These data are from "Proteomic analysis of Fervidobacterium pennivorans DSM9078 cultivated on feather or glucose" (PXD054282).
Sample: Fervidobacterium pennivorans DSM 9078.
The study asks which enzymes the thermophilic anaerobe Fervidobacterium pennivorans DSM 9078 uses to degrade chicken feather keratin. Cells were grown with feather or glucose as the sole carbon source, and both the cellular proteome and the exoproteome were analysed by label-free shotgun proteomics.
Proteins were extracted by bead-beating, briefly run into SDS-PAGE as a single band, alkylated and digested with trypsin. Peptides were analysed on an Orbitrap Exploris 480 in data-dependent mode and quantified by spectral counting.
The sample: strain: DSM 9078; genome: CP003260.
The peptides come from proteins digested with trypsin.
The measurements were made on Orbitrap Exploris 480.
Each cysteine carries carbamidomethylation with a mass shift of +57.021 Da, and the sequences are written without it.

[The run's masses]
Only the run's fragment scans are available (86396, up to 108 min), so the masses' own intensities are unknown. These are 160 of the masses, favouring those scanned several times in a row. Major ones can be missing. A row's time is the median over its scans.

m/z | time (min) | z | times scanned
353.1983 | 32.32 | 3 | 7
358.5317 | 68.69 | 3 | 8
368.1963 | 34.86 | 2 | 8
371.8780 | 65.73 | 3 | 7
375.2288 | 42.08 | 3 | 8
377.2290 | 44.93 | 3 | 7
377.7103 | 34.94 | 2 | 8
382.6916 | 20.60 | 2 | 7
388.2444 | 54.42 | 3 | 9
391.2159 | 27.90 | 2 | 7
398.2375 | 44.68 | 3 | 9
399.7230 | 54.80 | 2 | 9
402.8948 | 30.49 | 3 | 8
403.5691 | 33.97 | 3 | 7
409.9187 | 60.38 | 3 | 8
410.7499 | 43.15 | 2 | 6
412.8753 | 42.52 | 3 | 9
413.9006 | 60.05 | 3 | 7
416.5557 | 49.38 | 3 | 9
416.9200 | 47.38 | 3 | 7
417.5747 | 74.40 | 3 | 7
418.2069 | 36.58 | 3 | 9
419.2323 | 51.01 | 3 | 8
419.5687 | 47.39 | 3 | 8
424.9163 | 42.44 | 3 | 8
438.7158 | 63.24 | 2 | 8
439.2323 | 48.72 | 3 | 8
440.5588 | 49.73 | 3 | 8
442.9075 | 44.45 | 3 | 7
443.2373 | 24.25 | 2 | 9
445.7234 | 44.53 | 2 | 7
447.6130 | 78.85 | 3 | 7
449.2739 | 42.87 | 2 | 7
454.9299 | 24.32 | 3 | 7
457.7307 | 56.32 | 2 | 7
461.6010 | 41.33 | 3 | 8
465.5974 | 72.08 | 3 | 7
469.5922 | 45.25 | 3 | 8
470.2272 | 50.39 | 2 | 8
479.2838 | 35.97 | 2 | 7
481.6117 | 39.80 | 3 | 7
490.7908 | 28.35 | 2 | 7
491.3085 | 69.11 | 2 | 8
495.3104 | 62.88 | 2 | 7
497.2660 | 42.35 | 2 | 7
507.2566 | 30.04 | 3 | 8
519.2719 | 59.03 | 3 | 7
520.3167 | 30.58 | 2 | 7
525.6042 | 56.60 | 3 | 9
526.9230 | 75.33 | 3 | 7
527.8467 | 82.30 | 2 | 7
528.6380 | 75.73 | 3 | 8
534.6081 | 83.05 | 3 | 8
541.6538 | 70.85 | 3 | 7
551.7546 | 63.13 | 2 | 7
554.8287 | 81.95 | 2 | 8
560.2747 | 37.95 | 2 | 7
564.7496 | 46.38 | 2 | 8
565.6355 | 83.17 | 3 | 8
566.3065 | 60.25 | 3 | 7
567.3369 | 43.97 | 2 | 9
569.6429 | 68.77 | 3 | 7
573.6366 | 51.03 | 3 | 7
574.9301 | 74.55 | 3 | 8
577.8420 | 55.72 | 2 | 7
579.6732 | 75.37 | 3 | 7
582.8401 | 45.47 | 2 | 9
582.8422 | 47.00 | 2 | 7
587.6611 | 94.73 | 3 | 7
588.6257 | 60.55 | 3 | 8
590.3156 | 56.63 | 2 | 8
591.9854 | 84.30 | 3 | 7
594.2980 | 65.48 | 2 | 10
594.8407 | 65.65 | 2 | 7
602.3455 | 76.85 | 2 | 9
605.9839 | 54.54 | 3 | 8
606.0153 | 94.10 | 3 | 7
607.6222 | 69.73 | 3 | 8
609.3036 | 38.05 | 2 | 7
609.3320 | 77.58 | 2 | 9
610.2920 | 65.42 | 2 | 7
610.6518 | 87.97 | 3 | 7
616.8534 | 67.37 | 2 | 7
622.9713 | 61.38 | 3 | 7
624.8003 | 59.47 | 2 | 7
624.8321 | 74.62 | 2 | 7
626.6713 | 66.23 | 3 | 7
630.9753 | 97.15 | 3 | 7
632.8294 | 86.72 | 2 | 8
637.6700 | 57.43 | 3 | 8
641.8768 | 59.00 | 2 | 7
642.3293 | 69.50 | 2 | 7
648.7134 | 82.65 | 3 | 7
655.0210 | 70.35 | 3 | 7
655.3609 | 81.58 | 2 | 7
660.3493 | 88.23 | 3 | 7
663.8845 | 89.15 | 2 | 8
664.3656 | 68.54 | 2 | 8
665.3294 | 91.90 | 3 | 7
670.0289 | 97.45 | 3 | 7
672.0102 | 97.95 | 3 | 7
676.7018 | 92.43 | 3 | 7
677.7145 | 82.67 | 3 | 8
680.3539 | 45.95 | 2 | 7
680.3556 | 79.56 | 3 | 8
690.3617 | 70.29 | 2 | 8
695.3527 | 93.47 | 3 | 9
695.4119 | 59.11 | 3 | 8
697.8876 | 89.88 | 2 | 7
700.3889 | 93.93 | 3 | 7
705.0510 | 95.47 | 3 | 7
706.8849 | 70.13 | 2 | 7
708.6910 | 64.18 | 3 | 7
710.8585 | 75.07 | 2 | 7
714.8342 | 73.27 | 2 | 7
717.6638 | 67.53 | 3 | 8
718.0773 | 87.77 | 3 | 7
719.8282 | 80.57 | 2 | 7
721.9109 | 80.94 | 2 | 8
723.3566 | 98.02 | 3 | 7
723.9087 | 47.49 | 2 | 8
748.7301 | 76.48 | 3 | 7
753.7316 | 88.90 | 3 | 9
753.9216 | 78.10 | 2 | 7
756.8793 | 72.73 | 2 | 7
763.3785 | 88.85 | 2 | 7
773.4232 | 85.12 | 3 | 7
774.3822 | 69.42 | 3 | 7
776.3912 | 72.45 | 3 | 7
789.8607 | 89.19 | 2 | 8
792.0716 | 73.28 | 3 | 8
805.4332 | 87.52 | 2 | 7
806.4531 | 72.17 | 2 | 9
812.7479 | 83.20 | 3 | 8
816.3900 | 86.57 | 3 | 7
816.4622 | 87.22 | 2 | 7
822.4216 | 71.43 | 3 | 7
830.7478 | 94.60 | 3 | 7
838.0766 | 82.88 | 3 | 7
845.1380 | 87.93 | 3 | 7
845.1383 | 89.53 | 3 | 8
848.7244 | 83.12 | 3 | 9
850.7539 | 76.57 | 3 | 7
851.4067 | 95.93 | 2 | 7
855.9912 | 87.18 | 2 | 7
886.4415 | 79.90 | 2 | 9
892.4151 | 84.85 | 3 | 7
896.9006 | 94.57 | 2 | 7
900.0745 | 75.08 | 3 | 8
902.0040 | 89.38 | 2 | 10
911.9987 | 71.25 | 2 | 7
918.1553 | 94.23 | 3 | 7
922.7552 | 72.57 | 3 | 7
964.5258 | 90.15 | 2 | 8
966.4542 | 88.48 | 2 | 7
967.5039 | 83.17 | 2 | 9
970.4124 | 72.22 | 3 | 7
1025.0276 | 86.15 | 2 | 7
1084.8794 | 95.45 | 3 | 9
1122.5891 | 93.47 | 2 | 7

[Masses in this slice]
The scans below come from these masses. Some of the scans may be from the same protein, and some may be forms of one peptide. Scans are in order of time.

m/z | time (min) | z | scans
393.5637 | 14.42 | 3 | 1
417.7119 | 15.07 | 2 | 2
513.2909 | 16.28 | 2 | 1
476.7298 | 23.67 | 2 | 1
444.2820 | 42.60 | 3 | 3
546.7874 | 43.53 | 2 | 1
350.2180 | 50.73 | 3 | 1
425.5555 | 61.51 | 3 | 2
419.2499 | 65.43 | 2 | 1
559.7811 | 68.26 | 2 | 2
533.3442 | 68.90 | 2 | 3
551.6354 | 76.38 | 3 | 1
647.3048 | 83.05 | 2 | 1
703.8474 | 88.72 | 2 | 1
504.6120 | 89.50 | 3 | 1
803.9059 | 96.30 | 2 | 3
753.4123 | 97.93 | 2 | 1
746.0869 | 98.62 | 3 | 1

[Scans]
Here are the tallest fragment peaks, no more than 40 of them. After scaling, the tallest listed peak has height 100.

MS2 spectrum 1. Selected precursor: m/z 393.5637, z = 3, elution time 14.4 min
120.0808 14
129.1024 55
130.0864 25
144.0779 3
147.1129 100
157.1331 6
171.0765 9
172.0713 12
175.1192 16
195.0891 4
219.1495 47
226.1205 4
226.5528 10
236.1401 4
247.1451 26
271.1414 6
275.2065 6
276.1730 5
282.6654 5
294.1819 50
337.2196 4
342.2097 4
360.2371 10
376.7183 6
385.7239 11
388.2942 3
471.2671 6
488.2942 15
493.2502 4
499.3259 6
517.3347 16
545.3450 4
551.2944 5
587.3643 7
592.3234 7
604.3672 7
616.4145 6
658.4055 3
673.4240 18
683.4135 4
Fragment assignments:
  175.12 y1+ +R
  360.24 y3+ +GK
  488.29 y4+ +Q
  587.36 y5+ +V
  294.18 y5++
  658.41 y6+ +A
  592.32 b6+
  471.27 y4-NH3+
  236.14 y4-NH3++
  129.10 a2+
Interpretation: VGHNLAVQGKR [very high]
Protein: Orotidine 5'-phosphate decarboxylase (Ferpe_0841, H9UBR4)
Probably co-isolated: NGVEIKK, charge 2, m/z 394.24; its peaks: y1+ 147.11, b2+ 172.07, b3+ 271.14, y2+ 275.21, y3+ 388.29, y4+ 517.33, y6+ 673.42

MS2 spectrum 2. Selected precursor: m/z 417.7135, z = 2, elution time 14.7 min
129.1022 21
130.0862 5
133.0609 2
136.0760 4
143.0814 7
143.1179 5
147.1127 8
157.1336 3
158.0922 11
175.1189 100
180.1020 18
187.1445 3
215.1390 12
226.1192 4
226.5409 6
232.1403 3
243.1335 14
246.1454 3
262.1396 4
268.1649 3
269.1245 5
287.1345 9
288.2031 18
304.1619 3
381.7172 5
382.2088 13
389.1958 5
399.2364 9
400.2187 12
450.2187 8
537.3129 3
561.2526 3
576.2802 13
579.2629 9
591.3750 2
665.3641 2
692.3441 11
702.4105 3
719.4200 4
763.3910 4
Fragment assignments:
  147.11 y1+ +K
  262.14 y2+ +D
  450.22 y4+ +ST
  579.26 y5+ +E
  692.34 y6+ +L
  143.08 b2+ +AA
  129.10 y1-H2O+
  130.09 y1-NH3+
  561.25 y5-H2O+
Interpretation: AALESTDK [very high]
Protein: Orotidine 5'-phosphate decarboxylase (Ferpe_0841, H9UBR4)

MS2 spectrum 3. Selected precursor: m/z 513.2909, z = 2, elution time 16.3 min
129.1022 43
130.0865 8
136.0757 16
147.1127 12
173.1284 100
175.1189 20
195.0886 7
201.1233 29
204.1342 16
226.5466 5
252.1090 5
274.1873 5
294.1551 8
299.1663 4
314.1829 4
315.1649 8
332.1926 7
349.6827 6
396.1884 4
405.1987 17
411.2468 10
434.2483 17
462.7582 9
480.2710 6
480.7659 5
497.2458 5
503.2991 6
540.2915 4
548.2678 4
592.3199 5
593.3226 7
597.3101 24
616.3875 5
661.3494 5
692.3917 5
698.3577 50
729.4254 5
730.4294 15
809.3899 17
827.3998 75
Fragment assignments:
  147.11 y1+ +K
  204.13 y2+ +G
  332.19 y3+ +Q
  729.43 y7+
  294.16 b3+ +VGH
  592.32 b6+ +NLA
  130.09 y1-NH3+
  314.18 y3-H2O+
  315.16 y3-NH3+
  129.10 a2+
  593.32 b6+ M+1
  730.43 y7+ M+1
Interpretation: VGHNLAVQGK via the M+3 peak [moderate]
Protein: Orotidine 5'-phosphate decarboxylase (Ferpe_0841, H9UBR4), if the peptide is right

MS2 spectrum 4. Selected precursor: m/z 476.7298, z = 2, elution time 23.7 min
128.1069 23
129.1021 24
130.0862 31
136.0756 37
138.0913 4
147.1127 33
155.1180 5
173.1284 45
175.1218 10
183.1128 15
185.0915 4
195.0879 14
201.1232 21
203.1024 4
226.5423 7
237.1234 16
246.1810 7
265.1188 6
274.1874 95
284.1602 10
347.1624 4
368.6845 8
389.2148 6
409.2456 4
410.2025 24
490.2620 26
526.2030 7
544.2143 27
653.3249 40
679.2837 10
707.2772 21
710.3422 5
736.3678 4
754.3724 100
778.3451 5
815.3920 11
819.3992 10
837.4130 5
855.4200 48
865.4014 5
Fragment assignments:
  147.11 y1+ +K
  246.18 y2+ +V
  409.25 y3+ +Y
  815.39 y7+
  195.09 b2+ +HG
  544.21 b5+ +SFD
  707.28 b6+ +Y
  129.10 y1-H2O+
  130.09 y1-NH3+
  653.32 y5-H2O+
  526.20 b5-H2O+
  679.28 a6+
  136.08 Y immonium
Interpretation: HGSFDYVK [very high]
Protein: Orotidine 5'-phosphate decarboxylase (Ferpe_0841, H9UBR4)

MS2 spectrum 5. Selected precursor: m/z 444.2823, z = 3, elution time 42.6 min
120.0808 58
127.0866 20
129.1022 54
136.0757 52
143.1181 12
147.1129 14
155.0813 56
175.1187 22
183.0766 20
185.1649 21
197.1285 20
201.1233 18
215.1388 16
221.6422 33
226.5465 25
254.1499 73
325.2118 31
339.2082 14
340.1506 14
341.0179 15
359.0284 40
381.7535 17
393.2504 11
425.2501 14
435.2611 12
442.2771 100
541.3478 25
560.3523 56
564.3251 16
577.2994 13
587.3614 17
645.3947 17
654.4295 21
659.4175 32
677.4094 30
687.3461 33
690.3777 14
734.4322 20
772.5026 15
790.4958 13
Fragment assignments:
  175.12 y1+ +R
  442.28 y4+ +PGI
  221.64 y4++
  541.35 y5+ +V
  654.43 y6+ +L
  564.33 b6+
  677.41 b7+ +I
  339.21 b7++
  790.50 b8+ +L
  425.25 y4-NH3+
  254.15 internal-VPG
Interpretation: HKIGGAILVPGIR [high]
Protein: Orotidine 5'-phosphate decarboxylase (Ferpe_0841, H9UBR4)

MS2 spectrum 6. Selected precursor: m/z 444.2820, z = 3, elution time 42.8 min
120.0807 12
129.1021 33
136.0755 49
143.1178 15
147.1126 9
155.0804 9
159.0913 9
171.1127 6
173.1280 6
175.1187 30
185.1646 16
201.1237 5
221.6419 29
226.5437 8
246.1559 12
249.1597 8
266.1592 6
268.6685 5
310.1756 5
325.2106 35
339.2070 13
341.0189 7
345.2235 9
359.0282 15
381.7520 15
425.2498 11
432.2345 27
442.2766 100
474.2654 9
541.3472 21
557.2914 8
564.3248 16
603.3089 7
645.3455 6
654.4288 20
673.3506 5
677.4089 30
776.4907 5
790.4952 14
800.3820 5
Same precursor as scan 5 and at about the same time. Shared peaks include scan 5's b7+, b7++, b8+, y1+, y4+, y4++, y5+ and y6+.
Fragment assignments:
  175.12 y1+ +R
  345.22 y3+ +GI
  442.28 y4+ +P
  221.64 y4++
  541.35 y5+ +V
  654.43 y6+ +L
  266.16 b2+ +HK
  564.32 b6+
  677.41 b7+ +I
  339.21 b7++
  790.50 b8+ +L
  425.25 y4-NH3+
  143.12 internal-IG-CO
  155.08 internal-PG
  171.11 internal-IG
Interpretation: HKIGGAILVPGIR [very high]
Protein: Orotidine 5'-phosphate decarboxylase (Ferpe_0841, H9UBR4)

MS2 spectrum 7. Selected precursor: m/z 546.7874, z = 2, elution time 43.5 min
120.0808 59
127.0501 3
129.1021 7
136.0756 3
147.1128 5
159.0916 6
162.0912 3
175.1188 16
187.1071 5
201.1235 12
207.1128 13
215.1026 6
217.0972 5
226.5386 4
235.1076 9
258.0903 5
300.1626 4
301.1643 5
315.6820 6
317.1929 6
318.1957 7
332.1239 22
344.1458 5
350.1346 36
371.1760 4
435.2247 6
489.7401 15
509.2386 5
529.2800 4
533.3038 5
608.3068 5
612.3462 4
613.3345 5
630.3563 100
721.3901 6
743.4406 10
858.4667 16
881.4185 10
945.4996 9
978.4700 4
Fragment assignments:
  175.12 y1+ +R
  533.30 y5+
  630.36 y6+ +P
  315.68 y6++
  743.44 y7+ +I
  858.47 y8+ +D
  945.50 y9+ +S
  235.11 b2+ +FS
  350.13 b3+ +D
  612.35 y6-H2O+
  613.33 y6-NH3+
  217.10 b2-H2O+
  332.12 b3-H2O+
  207.11 a2+
  201.12 internal-TV
  120.08 F immonium
Interpretation: FSDIPSTVAR [very high]
Protein: Orotidine 5'-phosphate decarboxylase (Ferpe_0841, H9UBR4)
Probably co-isolated: IPCLVTCTK, charge 2, m/z 546.28; its peaks: y1+ 147.11, b3+ 371.18, y4+ 509.24, y5+ 608.31, y6+ 721.39, y7+ 881.42, y8+ 978.47

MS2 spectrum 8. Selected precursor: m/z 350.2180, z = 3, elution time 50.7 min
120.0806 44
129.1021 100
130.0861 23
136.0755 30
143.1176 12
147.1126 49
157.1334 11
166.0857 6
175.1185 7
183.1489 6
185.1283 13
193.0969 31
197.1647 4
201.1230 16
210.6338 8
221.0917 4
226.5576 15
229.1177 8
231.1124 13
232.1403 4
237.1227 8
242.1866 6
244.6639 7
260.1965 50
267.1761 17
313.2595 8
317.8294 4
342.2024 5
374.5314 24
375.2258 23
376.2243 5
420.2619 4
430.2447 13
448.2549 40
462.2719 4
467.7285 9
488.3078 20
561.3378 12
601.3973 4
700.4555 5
Fragment assignments:
  147.11 y1+ +K
  260.20 y2+ +L
  375.23 y3+ +D
  488.31 y4+ +L
  601.40 y5+ +I
  700.46 y6+ +V
  221.09 b2+ +GY
  448.25 b4+ +KV
  561.34 b5+ +I
  129.10 y1-H2O+
  130.09 y1-NH3+
  242.19 y2-H2O+
  430.24 b4-H2O+
  193.10 a2+
  420.26 a4+
  201.12 internal-LD-CO
  229.12 internal-LD
  342.20 internal-ILD
  136.08 Y immonium
Interpretation: GYKVILDLK [very high]
Protein: Orotidine 5'-phosphate decarboxylase (Ferpe_0841, H9UBR4)

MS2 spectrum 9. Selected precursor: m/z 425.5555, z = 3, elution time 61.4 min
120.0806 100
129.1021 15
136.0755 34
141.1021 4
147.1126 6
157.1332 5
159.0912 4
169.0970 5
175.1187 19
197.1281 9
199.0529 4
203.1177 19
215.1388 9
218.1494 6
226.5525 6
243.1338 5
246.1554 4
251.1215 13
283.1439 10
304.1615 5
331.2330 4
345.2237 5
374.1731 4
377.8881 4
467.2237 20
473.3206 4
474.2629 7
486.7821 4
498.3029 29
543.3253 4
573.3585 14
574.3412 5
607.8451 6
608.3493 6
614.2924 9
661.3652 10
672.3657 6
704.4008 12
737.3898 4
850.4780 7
Fragment assignments:
  175.12 y1+ +R
  304.16 y2+ +E
  467.22 y3+ +Y
  614.29 y4+ +F
  498.30 b4+
  661.37 b5+ +Y
  120.08 F immonium
  136.08 Y immonium
Interpretation: RILDYFYER [very high]
Protein: Orotidine 5'-phosphate decarboxylase (Ferpe_0841, H9UBR4)

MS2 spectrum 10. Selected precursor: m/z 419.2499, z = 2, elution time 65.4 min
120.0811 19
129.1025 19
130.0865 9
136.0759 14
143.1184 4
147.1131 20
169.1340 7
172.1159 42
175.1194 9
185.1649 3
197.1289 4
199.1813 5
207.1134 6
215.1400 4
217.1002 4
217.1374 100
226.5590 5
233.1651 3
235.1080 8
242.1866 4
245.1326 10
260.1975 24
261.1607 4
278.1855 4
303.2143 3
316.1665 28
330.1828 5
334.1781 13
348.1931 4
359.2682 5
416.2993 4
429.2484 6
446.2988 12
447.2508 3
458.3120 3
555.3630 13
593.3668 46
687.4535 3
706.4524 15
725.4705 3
Fragment assignments:
  147.11 y1+ +K
  260.20 y2+ +I
  359.27 y3+ +V
  446.30 y4+ +S
  593.37 y5+ +F
  706.45 y6+ +I
  245.13 b2+ +MI
  129.10 y1-H2O+
  130.09 y1-NH3+
  242.19 y2-H2O+
  215.14 y4-NH3++
  217.14 a2+
  207.11 internal-FS-CO
  233.17 internal-IF-CO
  235.11 internal-FS
  261.16 internal-IF
  316.17 internal-FSV-H2O
  330.18 internal-IFS-H2O
  334.18 internal-FSV
  348.19 internal-IFS
  120.08 F immonium
Interpretation: MIFSVIK [very high]
Protein: Orotidine 5'-phosphate decarboxylase (Ferpe_0841, H9UBR4)

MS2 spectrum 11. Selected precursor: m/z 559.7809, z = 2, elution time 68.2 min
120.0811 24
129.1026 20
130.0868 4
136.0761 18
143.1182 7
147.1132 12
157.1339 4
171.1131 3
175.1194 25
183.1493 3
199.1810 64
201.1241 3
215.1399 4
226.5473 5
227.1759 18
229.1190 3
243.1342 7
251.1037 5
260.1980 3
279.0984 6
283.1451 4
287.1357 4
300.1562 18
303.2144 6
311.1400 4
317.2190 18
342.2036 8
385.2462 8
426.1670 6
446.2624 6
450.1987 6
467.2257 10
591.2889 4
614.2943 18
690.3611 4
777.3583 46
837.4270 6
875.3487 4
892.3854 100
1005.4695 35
Against scan 9, this peptide measures about 156.10 Da lighter. The peaks in common include scan 9's y1+, y3+ and y4+. Moved by the same mass: scan 9's b4+ to 342.20 (b3+ here).
Fragment assignments:
  175.12 y1+ +R
  467.23 y3+ +YE
  614.29 y4+ +F
  777.36 y5+ +Y
  892.39 y6+ +D
  1005.47 y7+ +L
  227.18 b2+ +IL
  342.20 b3+ +D
  287.14 y2-NH3+
  450.20 y3-NH3+
  199.18 a2+
  201.12 internal-LD-CO
  229.12 internal-LD
  251.10 internal-DY-CO
  279.10 internal-DY
  283.15 internal-YF-CO
  311.14 internal-YF
  426.17 internal-DYF
  120.08 F immonium
  136.08 Y immonium
Interpretation: ILDYFYER [very high]
Protein: Orotidine 5'-phosphate decarboxylase (Ferpe_0841, H9UBR4)

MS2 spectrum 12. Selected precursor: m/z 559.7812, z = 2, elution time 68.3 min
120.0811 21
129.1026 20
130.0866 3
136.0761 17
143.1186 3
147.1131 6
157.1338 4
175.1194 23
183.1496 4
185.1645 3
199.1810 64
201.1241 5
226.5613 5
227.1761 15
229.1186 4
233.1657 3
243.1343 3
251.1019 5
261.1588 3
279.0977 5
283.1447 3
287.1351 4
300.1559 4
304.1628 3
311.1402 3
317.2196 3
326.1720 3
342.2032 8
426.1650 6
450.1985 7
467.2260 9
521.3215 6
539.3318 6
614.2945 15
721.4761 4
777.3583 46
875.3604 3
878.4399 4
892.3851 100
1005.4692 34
The same precursor as scan 11 and at about the same time. Recurring here: scan 11's b2+, b3+, y1+, y3+, y4+, y5+, y6+ and y7+.
Fragment assignments:
  175.12 y1+ +R
  304.16 y2+ +E
  467.23 y3+ +Y
  614.29 y4+ +F
  777.36 y5+ +Y
  892.39 y6+ +D
  1005.47 y7+ +L
  227.18 b2+ +IL
  342.20 b3+ +D
  287.14 y2-NH3+
  450.20 y3-NH3+
  875.36 y6-NH3+
  199.18 a2+
  201.12 internal-LD-CO
  229.12 internal-LD
  251.10 internal-DY-CO
  279.10 internal-DY
  283.14 internal-YF-CO
  311.14 internal-YF
  426.17 internal-DYF
  120.08 F immonium
  136.08 Y immonium
Interpretation: ILDYFYER [very high]
Protein: Orotidine 5'-phosphate decarboxylase (Ferpe_0841, H9UBR4)

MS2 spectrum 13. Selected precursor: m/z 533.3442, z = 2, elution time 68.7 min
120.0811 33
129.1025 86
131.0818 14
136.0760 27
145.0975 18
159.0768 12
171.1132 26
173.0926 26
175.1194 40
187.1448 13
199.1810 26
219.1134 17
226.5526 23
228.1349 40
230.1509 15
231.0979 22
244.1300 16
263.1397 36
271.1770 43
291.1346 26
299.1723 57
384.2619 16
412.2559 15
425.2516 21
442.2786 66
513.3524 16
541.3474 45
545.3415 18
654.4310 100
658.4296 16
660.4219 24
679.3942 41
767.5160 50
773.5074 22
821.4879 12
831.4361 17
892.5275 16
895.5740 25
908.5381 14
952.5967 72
Compared with scan 6, this peptide measures about 265.15 Da lighter. Recurring here: that scan's y1+, y4+, y5+ and y6+. Moved by the same mass: scan 6's b6+ to 299.17 (b4+ here), b7+ to 412.26 (b5+ here).
Fragment assignments:
  175.12 y1+ +R
  442.28 y4+ +PGI
  541.35 y5+ +V
  271.18 y5++
  654.43 y6+ +L
  767.52 y7+ +I
  384.26 y7++
  895.57 y9+ +GA
  952.60 y10+ +G
  171.11 b2+ +IG
  228.13 b3+ +G
  299.17 b4+ +A
  412.26 b5+ +I
  425.25 y4-NH3+
Interpretation: IGGAILVPGIR [very high]
Protein: Orotidine 5'-phosphate decarboxylase (Ferpe_0841, H9UBR4)

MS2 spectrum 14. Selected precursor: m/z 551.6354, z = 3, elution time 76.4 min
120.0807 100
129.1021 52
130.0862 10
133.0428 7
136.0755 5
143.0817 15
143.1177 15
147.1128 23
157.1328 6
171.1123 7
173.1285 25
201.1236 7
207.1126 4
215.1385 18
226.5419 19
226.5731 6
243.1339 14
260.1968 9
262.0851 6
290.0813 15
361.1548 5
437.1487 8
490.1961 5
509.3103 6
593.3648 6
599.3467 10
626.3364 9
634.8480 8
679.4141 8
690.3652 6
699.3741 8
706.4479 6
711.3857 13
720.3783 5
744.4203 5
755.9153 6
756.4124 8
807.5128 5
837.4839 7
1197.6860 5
Against scan 10, this peptide measures about 815.40 Da heavier. Recurring here: scan 10's y1+, y2+, y5+ and y6+.
Fragment assignments:
  147.11 y1+ +K
  260.20 y2+ +I
  593.36 y5+ +FSV
  706.45 y6+ +I
  837.48 y7+ +M
  634.85 y11++
  699.37 y12++ +E
  755.92 y13++ +L
  143.08 b2+ +AA
  129.10 y1-H2O+
  130.09 y1-NH3+
  215.14 y4-NH3++
  626.34 y11-NH3++
  690.37 y12-H2O++
  243.13 internal-LE
  120.08 F immonium
  756.41 y13++ M+1
Interpretation: AALESTDKMIFSVIK [very high]
Protein: Orotidine 5'-phosphate decarboxylase (Ferpe_0841, H9UBR4)

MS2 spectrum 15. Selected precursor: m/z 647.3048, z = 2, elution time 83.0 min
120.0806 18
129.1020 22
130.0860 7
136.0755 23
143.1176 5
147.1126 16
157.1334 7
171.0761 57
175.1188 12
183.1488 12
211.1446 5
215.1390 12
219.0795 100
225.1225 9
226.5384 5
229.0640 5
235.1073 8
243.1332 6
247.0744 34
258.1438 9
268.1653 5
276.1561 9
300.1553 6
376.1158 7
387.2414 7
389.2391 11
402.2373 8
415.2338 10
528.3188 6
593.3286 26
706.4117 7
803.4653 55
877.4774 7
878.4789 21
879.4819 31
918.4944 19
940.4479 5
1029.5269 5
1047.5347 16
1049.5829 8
Fragment assignments:
  147.11 y1+ +K
  276.16 y2+ +E
  389.24 y3+ +I
  593.33 y5+ +GF
  706.41 y6+ +I
  803.47 y7+ +P
  402.24 y7++
  918.49 y8+ +D
  1047.53 y9+ +E
  247.07 b2+ +DM
  376.12 b3+ +E
  129.10 y1-H2O+
  130.09 y1-NH3+
  258.14 y2-H2O+
  1029.53 y9-H2O+
  229.06 b2-H2O+
  219.08 a2+
  183.15 internal-PI-CO
  211.14 internal-PI
  215.14 internal-IE-CO
  225.12 internal-IE-H2O
  243.13 internal-IE
  268.17 internal-PIG
  415.23 internal-PIGF
  528.32 internal-PIGFI
  120.08 F immonium
Interpretation: DMEDPIGFIEK [very high]
Protein: Orotidine 5'-phosphate decarboxylase (Ferpe_0841, H9UBR4)

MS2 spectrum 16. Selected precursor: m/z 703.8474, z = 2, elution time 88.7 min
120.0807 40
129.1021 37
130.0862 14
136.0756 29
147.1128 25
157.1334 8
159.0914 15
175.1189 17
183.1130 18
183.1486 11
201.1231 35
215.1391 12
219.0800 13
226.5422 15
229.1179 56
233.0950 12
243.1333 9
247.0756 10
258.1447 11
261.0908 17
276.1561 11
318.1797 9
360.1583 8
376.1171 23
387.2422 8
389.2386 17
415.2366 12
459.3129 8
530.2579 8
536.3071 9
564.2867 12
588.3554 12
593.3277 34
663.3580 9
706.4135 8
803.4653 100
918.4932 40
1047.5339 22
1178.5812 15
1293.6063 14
Compared with scan 15, this peptide measures about 113.09 Da heavier. The peaks in common include that scan's y1+, y2+, y3+, y5+, y6+, y7+, y8+ and y9+. Shifted by that mass: that scan's b2+ to 360.16 (b3+ here).
Fragment assignments:
  147.11 y1+ +K
  276.16 y2+ +E
  389.24 y3+ +I
  536.31 y4+ +F
  593.33 y5+ +G
  706.41 y6+ +I
  803.47 y7+ +P
  918.49 y8+ +D
  1047.53 y9+ +E
  1178.58 y10+ +M
  1293.61 y11+ +D
  229.12 b2+ +LD
  360.16 b3+ +M
  129.10 y1-H2O+
  130.09 y1-NH3+
  258.14 y2-H2O+
  201.12 a2+
  215.14 internal-IE-CO
  219.08 internal-DM-CO
  233.10 internal-ME-CO
  243.13 internal-IE
  247.08 internal-DM
  261.09 internal-ME
  318.18 internal-IGF
  376.12 internal-DME
  415.24 internal-PIGF
  120.08 F immonium
Interpretation: LDMEDPIGFIEK [very high]
Protein: Orotidine 5'-phosphate decarboxylase (Ferpe_0841, H9UBR4)

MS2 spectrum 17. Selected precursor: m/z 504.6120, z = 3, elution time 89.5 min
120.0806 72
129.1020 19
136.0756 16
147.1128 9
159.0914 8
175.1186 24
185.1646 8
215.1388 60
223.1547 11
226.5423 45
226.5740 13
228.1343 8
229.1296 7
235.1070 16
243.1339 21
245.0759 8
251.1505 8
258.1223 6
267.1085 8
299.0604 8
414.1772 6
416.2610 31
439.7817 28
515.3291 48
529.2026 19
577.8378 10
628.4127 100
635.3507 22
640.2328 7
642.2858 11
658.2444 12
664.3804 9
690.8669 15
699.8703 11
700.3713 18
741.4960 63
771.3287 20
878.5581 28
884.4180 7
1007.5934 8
Fragment assignments:
  175.12 y1+ +R
  416.26 y4+ +GLA
  515.33 y5+ +V
  628.41 y6+ +I
  741.50 y7+ +I
  878.56 y8+ +H
  439.78 y8++
  1007.59 y9+ +E
  577.84 y10++ +F
  635.35 y11++ +D
  699.87 y12++ +E
  243.13 b2+ +LE
  771.33 b6+
  884.42 b7+ +I
  229.13 y2-NH3+
  690.87 y12-H2O++
  215.14 a2+
  223.15 internal-HI-CO
  245.08 internal-ED
  251.15 internal-HI
  267.11 internal-EH
  414.18 internal-FEH
  529.20 internal-DFEH
  120.08 F immonium
  700.37 y12++ M+1
Interpretation: LEDFEHIIVGLAR [very high]
Protein: Orotidine 5'-phosphate decarboxylase (Ferpe_0841, H9UBR4)

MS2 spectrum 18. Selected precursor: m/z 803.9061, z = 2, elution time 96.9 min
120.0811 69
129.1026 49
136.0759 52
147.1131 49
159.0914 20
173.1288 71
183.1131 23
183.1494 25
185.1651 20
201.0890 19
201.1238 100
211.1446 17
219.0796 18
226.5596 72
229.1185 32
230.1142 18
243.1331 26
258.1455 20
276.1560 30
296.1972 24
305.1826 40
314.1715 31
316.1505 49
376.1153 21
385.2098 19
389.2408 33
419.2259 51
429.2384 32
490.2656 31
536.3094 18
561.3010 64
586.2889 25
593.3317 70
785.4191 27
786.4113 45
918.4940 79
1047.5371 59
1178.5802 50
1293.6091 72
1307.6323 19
Against scan 16, this peptide measures about 200.12 Da heavier. Recurring here: that scan's y2+, y3+, y4+, y5+, y8+, y9+, y10+ and y11+. Shifted by that mass: scan 16's b2+ to 429.24 (b4+ here).
Fragment assignments:
  147.11 y1+ +K
  276.16 y2+ +E
  389.24 y3+ +I
  536.31 y4+ +F
  593.33 y5+ +G
  918.49 y8+ +DPI
  1047.54 y9+ +E
  1178.58 y10+ +M
  1293.61 y11+ +D
  201.12 b2+ +LS
  429.24 b4+ +LD
  129.10 y1-H2O+
  258.15 y2-H2O+
  183.11 b2-H2O+
  296.20 b3-H2O+
  173.13 a2+
  183.15 internal-PI-CO
  211.14 internal-PI
  229.12 internal-LD
  243.13 internal-IE
  316.15 internal-SLD
  376.12 internal-DME
  120.08 F immonium
Interpretation: LSLDMEDPIGFIEK [very high]
Protein: Orotidine 5'-phosphate decarboxylase (Ferpe_0841, H9UBR4)

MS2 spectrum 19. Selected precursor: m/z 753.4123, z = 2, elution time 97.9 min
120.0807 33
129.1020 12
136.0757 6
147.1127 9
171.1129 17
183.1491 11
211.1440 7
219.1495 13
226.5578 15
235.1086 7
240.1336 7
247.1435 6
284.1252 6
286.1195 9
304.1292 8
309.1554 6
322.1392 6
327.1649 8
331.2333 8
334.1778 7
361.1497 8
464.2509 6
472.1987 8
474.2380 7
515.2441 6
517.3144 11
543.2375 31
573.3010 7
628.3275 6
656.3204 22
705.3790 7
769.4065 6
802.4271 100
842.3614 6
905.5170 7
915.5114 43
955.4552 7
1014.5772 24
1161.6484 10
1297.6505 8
Fragment assignments:
  147.11 y1+ +K
  331.23 y3+ +AI
  517.31 y4+ +W
  705.38 y6+ +GM
  802.43 y7+ +P
  915.51 y8+ +L
  1014.58 y9+ +V
  1161.65 y10+ +F
  171.11 b2+ +LG
  129.10 y1-H2O+
  240.13 b3-H2O+
  327.16 b4-H2O+
  474.24 b5-H2O+
  573.30 b6-H2O+
  183.15 internal-LP-CO
  211.14 internal-LP
  219.15 internal-FV-CO
  235.11 internal-SF
  247.14 internal-FV
  286.12 internal-PGM
  304.13 internal-SSF-H2O
  322.14 internal-SSF
  334.18 internal-SFV
  472.20 internal-PGMW
  543.24 internal-PGMWA
  656.32 internal-PGMWAI
  120.08 F immonium
Interpretation: LGSSFVLPGMWAIK [very high]
Protein: Orotidine 5'-phosphate decarboxylase (Ferpe_0841, H9UBR4)

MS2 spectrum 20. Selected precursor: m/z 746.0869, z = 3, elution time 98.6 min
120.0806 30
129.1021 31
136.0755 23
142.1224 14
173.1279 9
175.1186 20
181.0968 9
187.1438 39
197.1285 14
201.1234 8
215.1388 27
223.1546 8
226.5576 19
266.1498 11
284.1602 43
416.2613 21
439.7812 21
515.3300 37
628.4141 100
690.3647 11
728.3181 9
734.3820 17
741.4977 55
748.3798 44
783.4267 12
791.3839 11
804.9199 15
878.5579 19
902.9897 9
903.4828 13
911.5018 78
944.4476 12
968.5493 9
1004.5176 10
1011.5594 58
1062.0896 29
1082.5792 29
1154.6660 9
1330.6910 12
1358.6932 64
Against scan 17, this peptide measures about 724.42 Da heavier. Recurring here: scan 17's y1+, y4+, y5+, y6+, y7+, y8+ and y8++. Moved by the same mass, divided by the ion's charge: scan 17's y12++ to 1062.09 (y19++ here).
Fragment assignments:
  175.12 y1+ +R
  416.26 y4+ +GLA
  515.33 y5+ +V
  628.41 y6+ +I
  741.50 y7+ +I
  878.56 y8+ +H
  439.78 y8++
  1154.67 y10+ +FE
  911.50 y16++
  1011.56 y18++ +SL
  1062.09 y19++ +T
  215.14 b2+ +LT
  1082.58 b10+
  1358.69 b12+ +FE
  748.38 b13++ +H
  804.92 b14++ +I
  902.99 y16-NH3++
  197.13 b2-H2O+
  284.16 b3-H2O+
  187.14 a2+
  1330.69 a12+
  173.13 internal-SL-CO
  201.12 internal-SL
  120.08 F immonium
Interpretation: LTSLPGRLEDFEHIIVGLAR [very high]
Protein: Orotidine 5'-phosphate decarboxylase (Ferpe_0841, H9UBR4)

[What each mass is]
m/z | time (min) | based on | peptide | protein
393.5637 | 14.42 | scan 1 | VGHNLAVQGKR | Orotidine 5'-phosphate decarboxylase (H9UBR4)
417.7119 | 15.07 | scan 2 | AALESTDK | Orotidine 5'-phosphate decarboxylase (H9UBR4)
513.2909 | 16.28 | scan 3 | VGHNLAVQGK via the M+3 peak (uncertain) | Orotidine 5'-phosphate decarboxylase (H9UBR4), if the peptide is right
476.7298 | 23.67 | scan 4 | HGSFDYVK | Orotidine 5'-phosphate decarboxylase (H9UBR4)
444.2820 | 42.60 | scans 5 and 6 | HKIGGAILVPGIR | Orotidine 5'-phosphate decarboxylase (H9UBR4)
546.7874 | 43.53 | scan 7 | FSDIPSTVAR | Orotidine 5'-phosphate decarboxylase (H9UBR4)
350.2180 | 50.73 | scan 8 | GYKVILDLK | Orotidine 5'-phosphate decarboxylase (H9UBR4)
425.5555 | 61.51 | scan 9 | RILDYFYER | Orotidine 5'-phosphate decarboxylase (H9UBR4)
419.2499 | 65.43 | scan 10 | MIFSVIK | Orotidine 5'-phosphate decarboxylase (H9UBR4)
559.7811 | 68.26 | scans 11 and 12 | ILDYFYER | Orotidine 5'-phosphate decarboxylase (H9UBR4)
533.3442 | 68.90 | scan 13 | IGGAILVPGIR | Orotidine 5'-phosphate decarboxylase (H9UBR4)
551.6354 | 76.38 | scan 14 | AALESTDKMIFSVIK | Orotidine 5'-phosphate decarboxylase (H9UBR4)
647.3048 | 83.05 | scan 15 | DMEDPIGFIEK | Orotidine 5'-phosphate decarboxylase (H9UBR4)
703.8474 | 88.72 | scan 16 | LDMEDPIGFIEK | Orotidine 5'-phosphate decarboxylase (H9UBR4)
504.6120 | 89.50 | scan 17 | LEDFEHIIVGLAR | Orotidine 5'-phosphate decarboxylase (H9UBR4)
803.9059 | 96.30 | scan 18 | LSLDMEDPIGFIEK | Orotidine 5'-phosphate decarboxylase (H9UBR4)
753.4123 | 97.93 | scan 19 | LGSSFVLPGMWAIK | Orotidine 5'-phosphate decarboxylase (H9UBR4)
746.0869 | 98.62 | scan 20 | LTSLPGRLEDFEHIIVGLAR | Orotidine 5'-phosphate decarboxylase (H9UBR4)

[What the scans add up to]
- Scans 1, 2, 4, 5, 6, 7, 8, 9, 10, 11, 12, 13, 14, 15, 16, 17, 18, 19 and 20: 17 peptides of Orotidine 5'-phosphate decarboxylase (Ferpe_0841, H9UBR4). These scans cover residues 27-86, 112-160 and 163-175 of its 227 residues. Scan 3 may belong here too.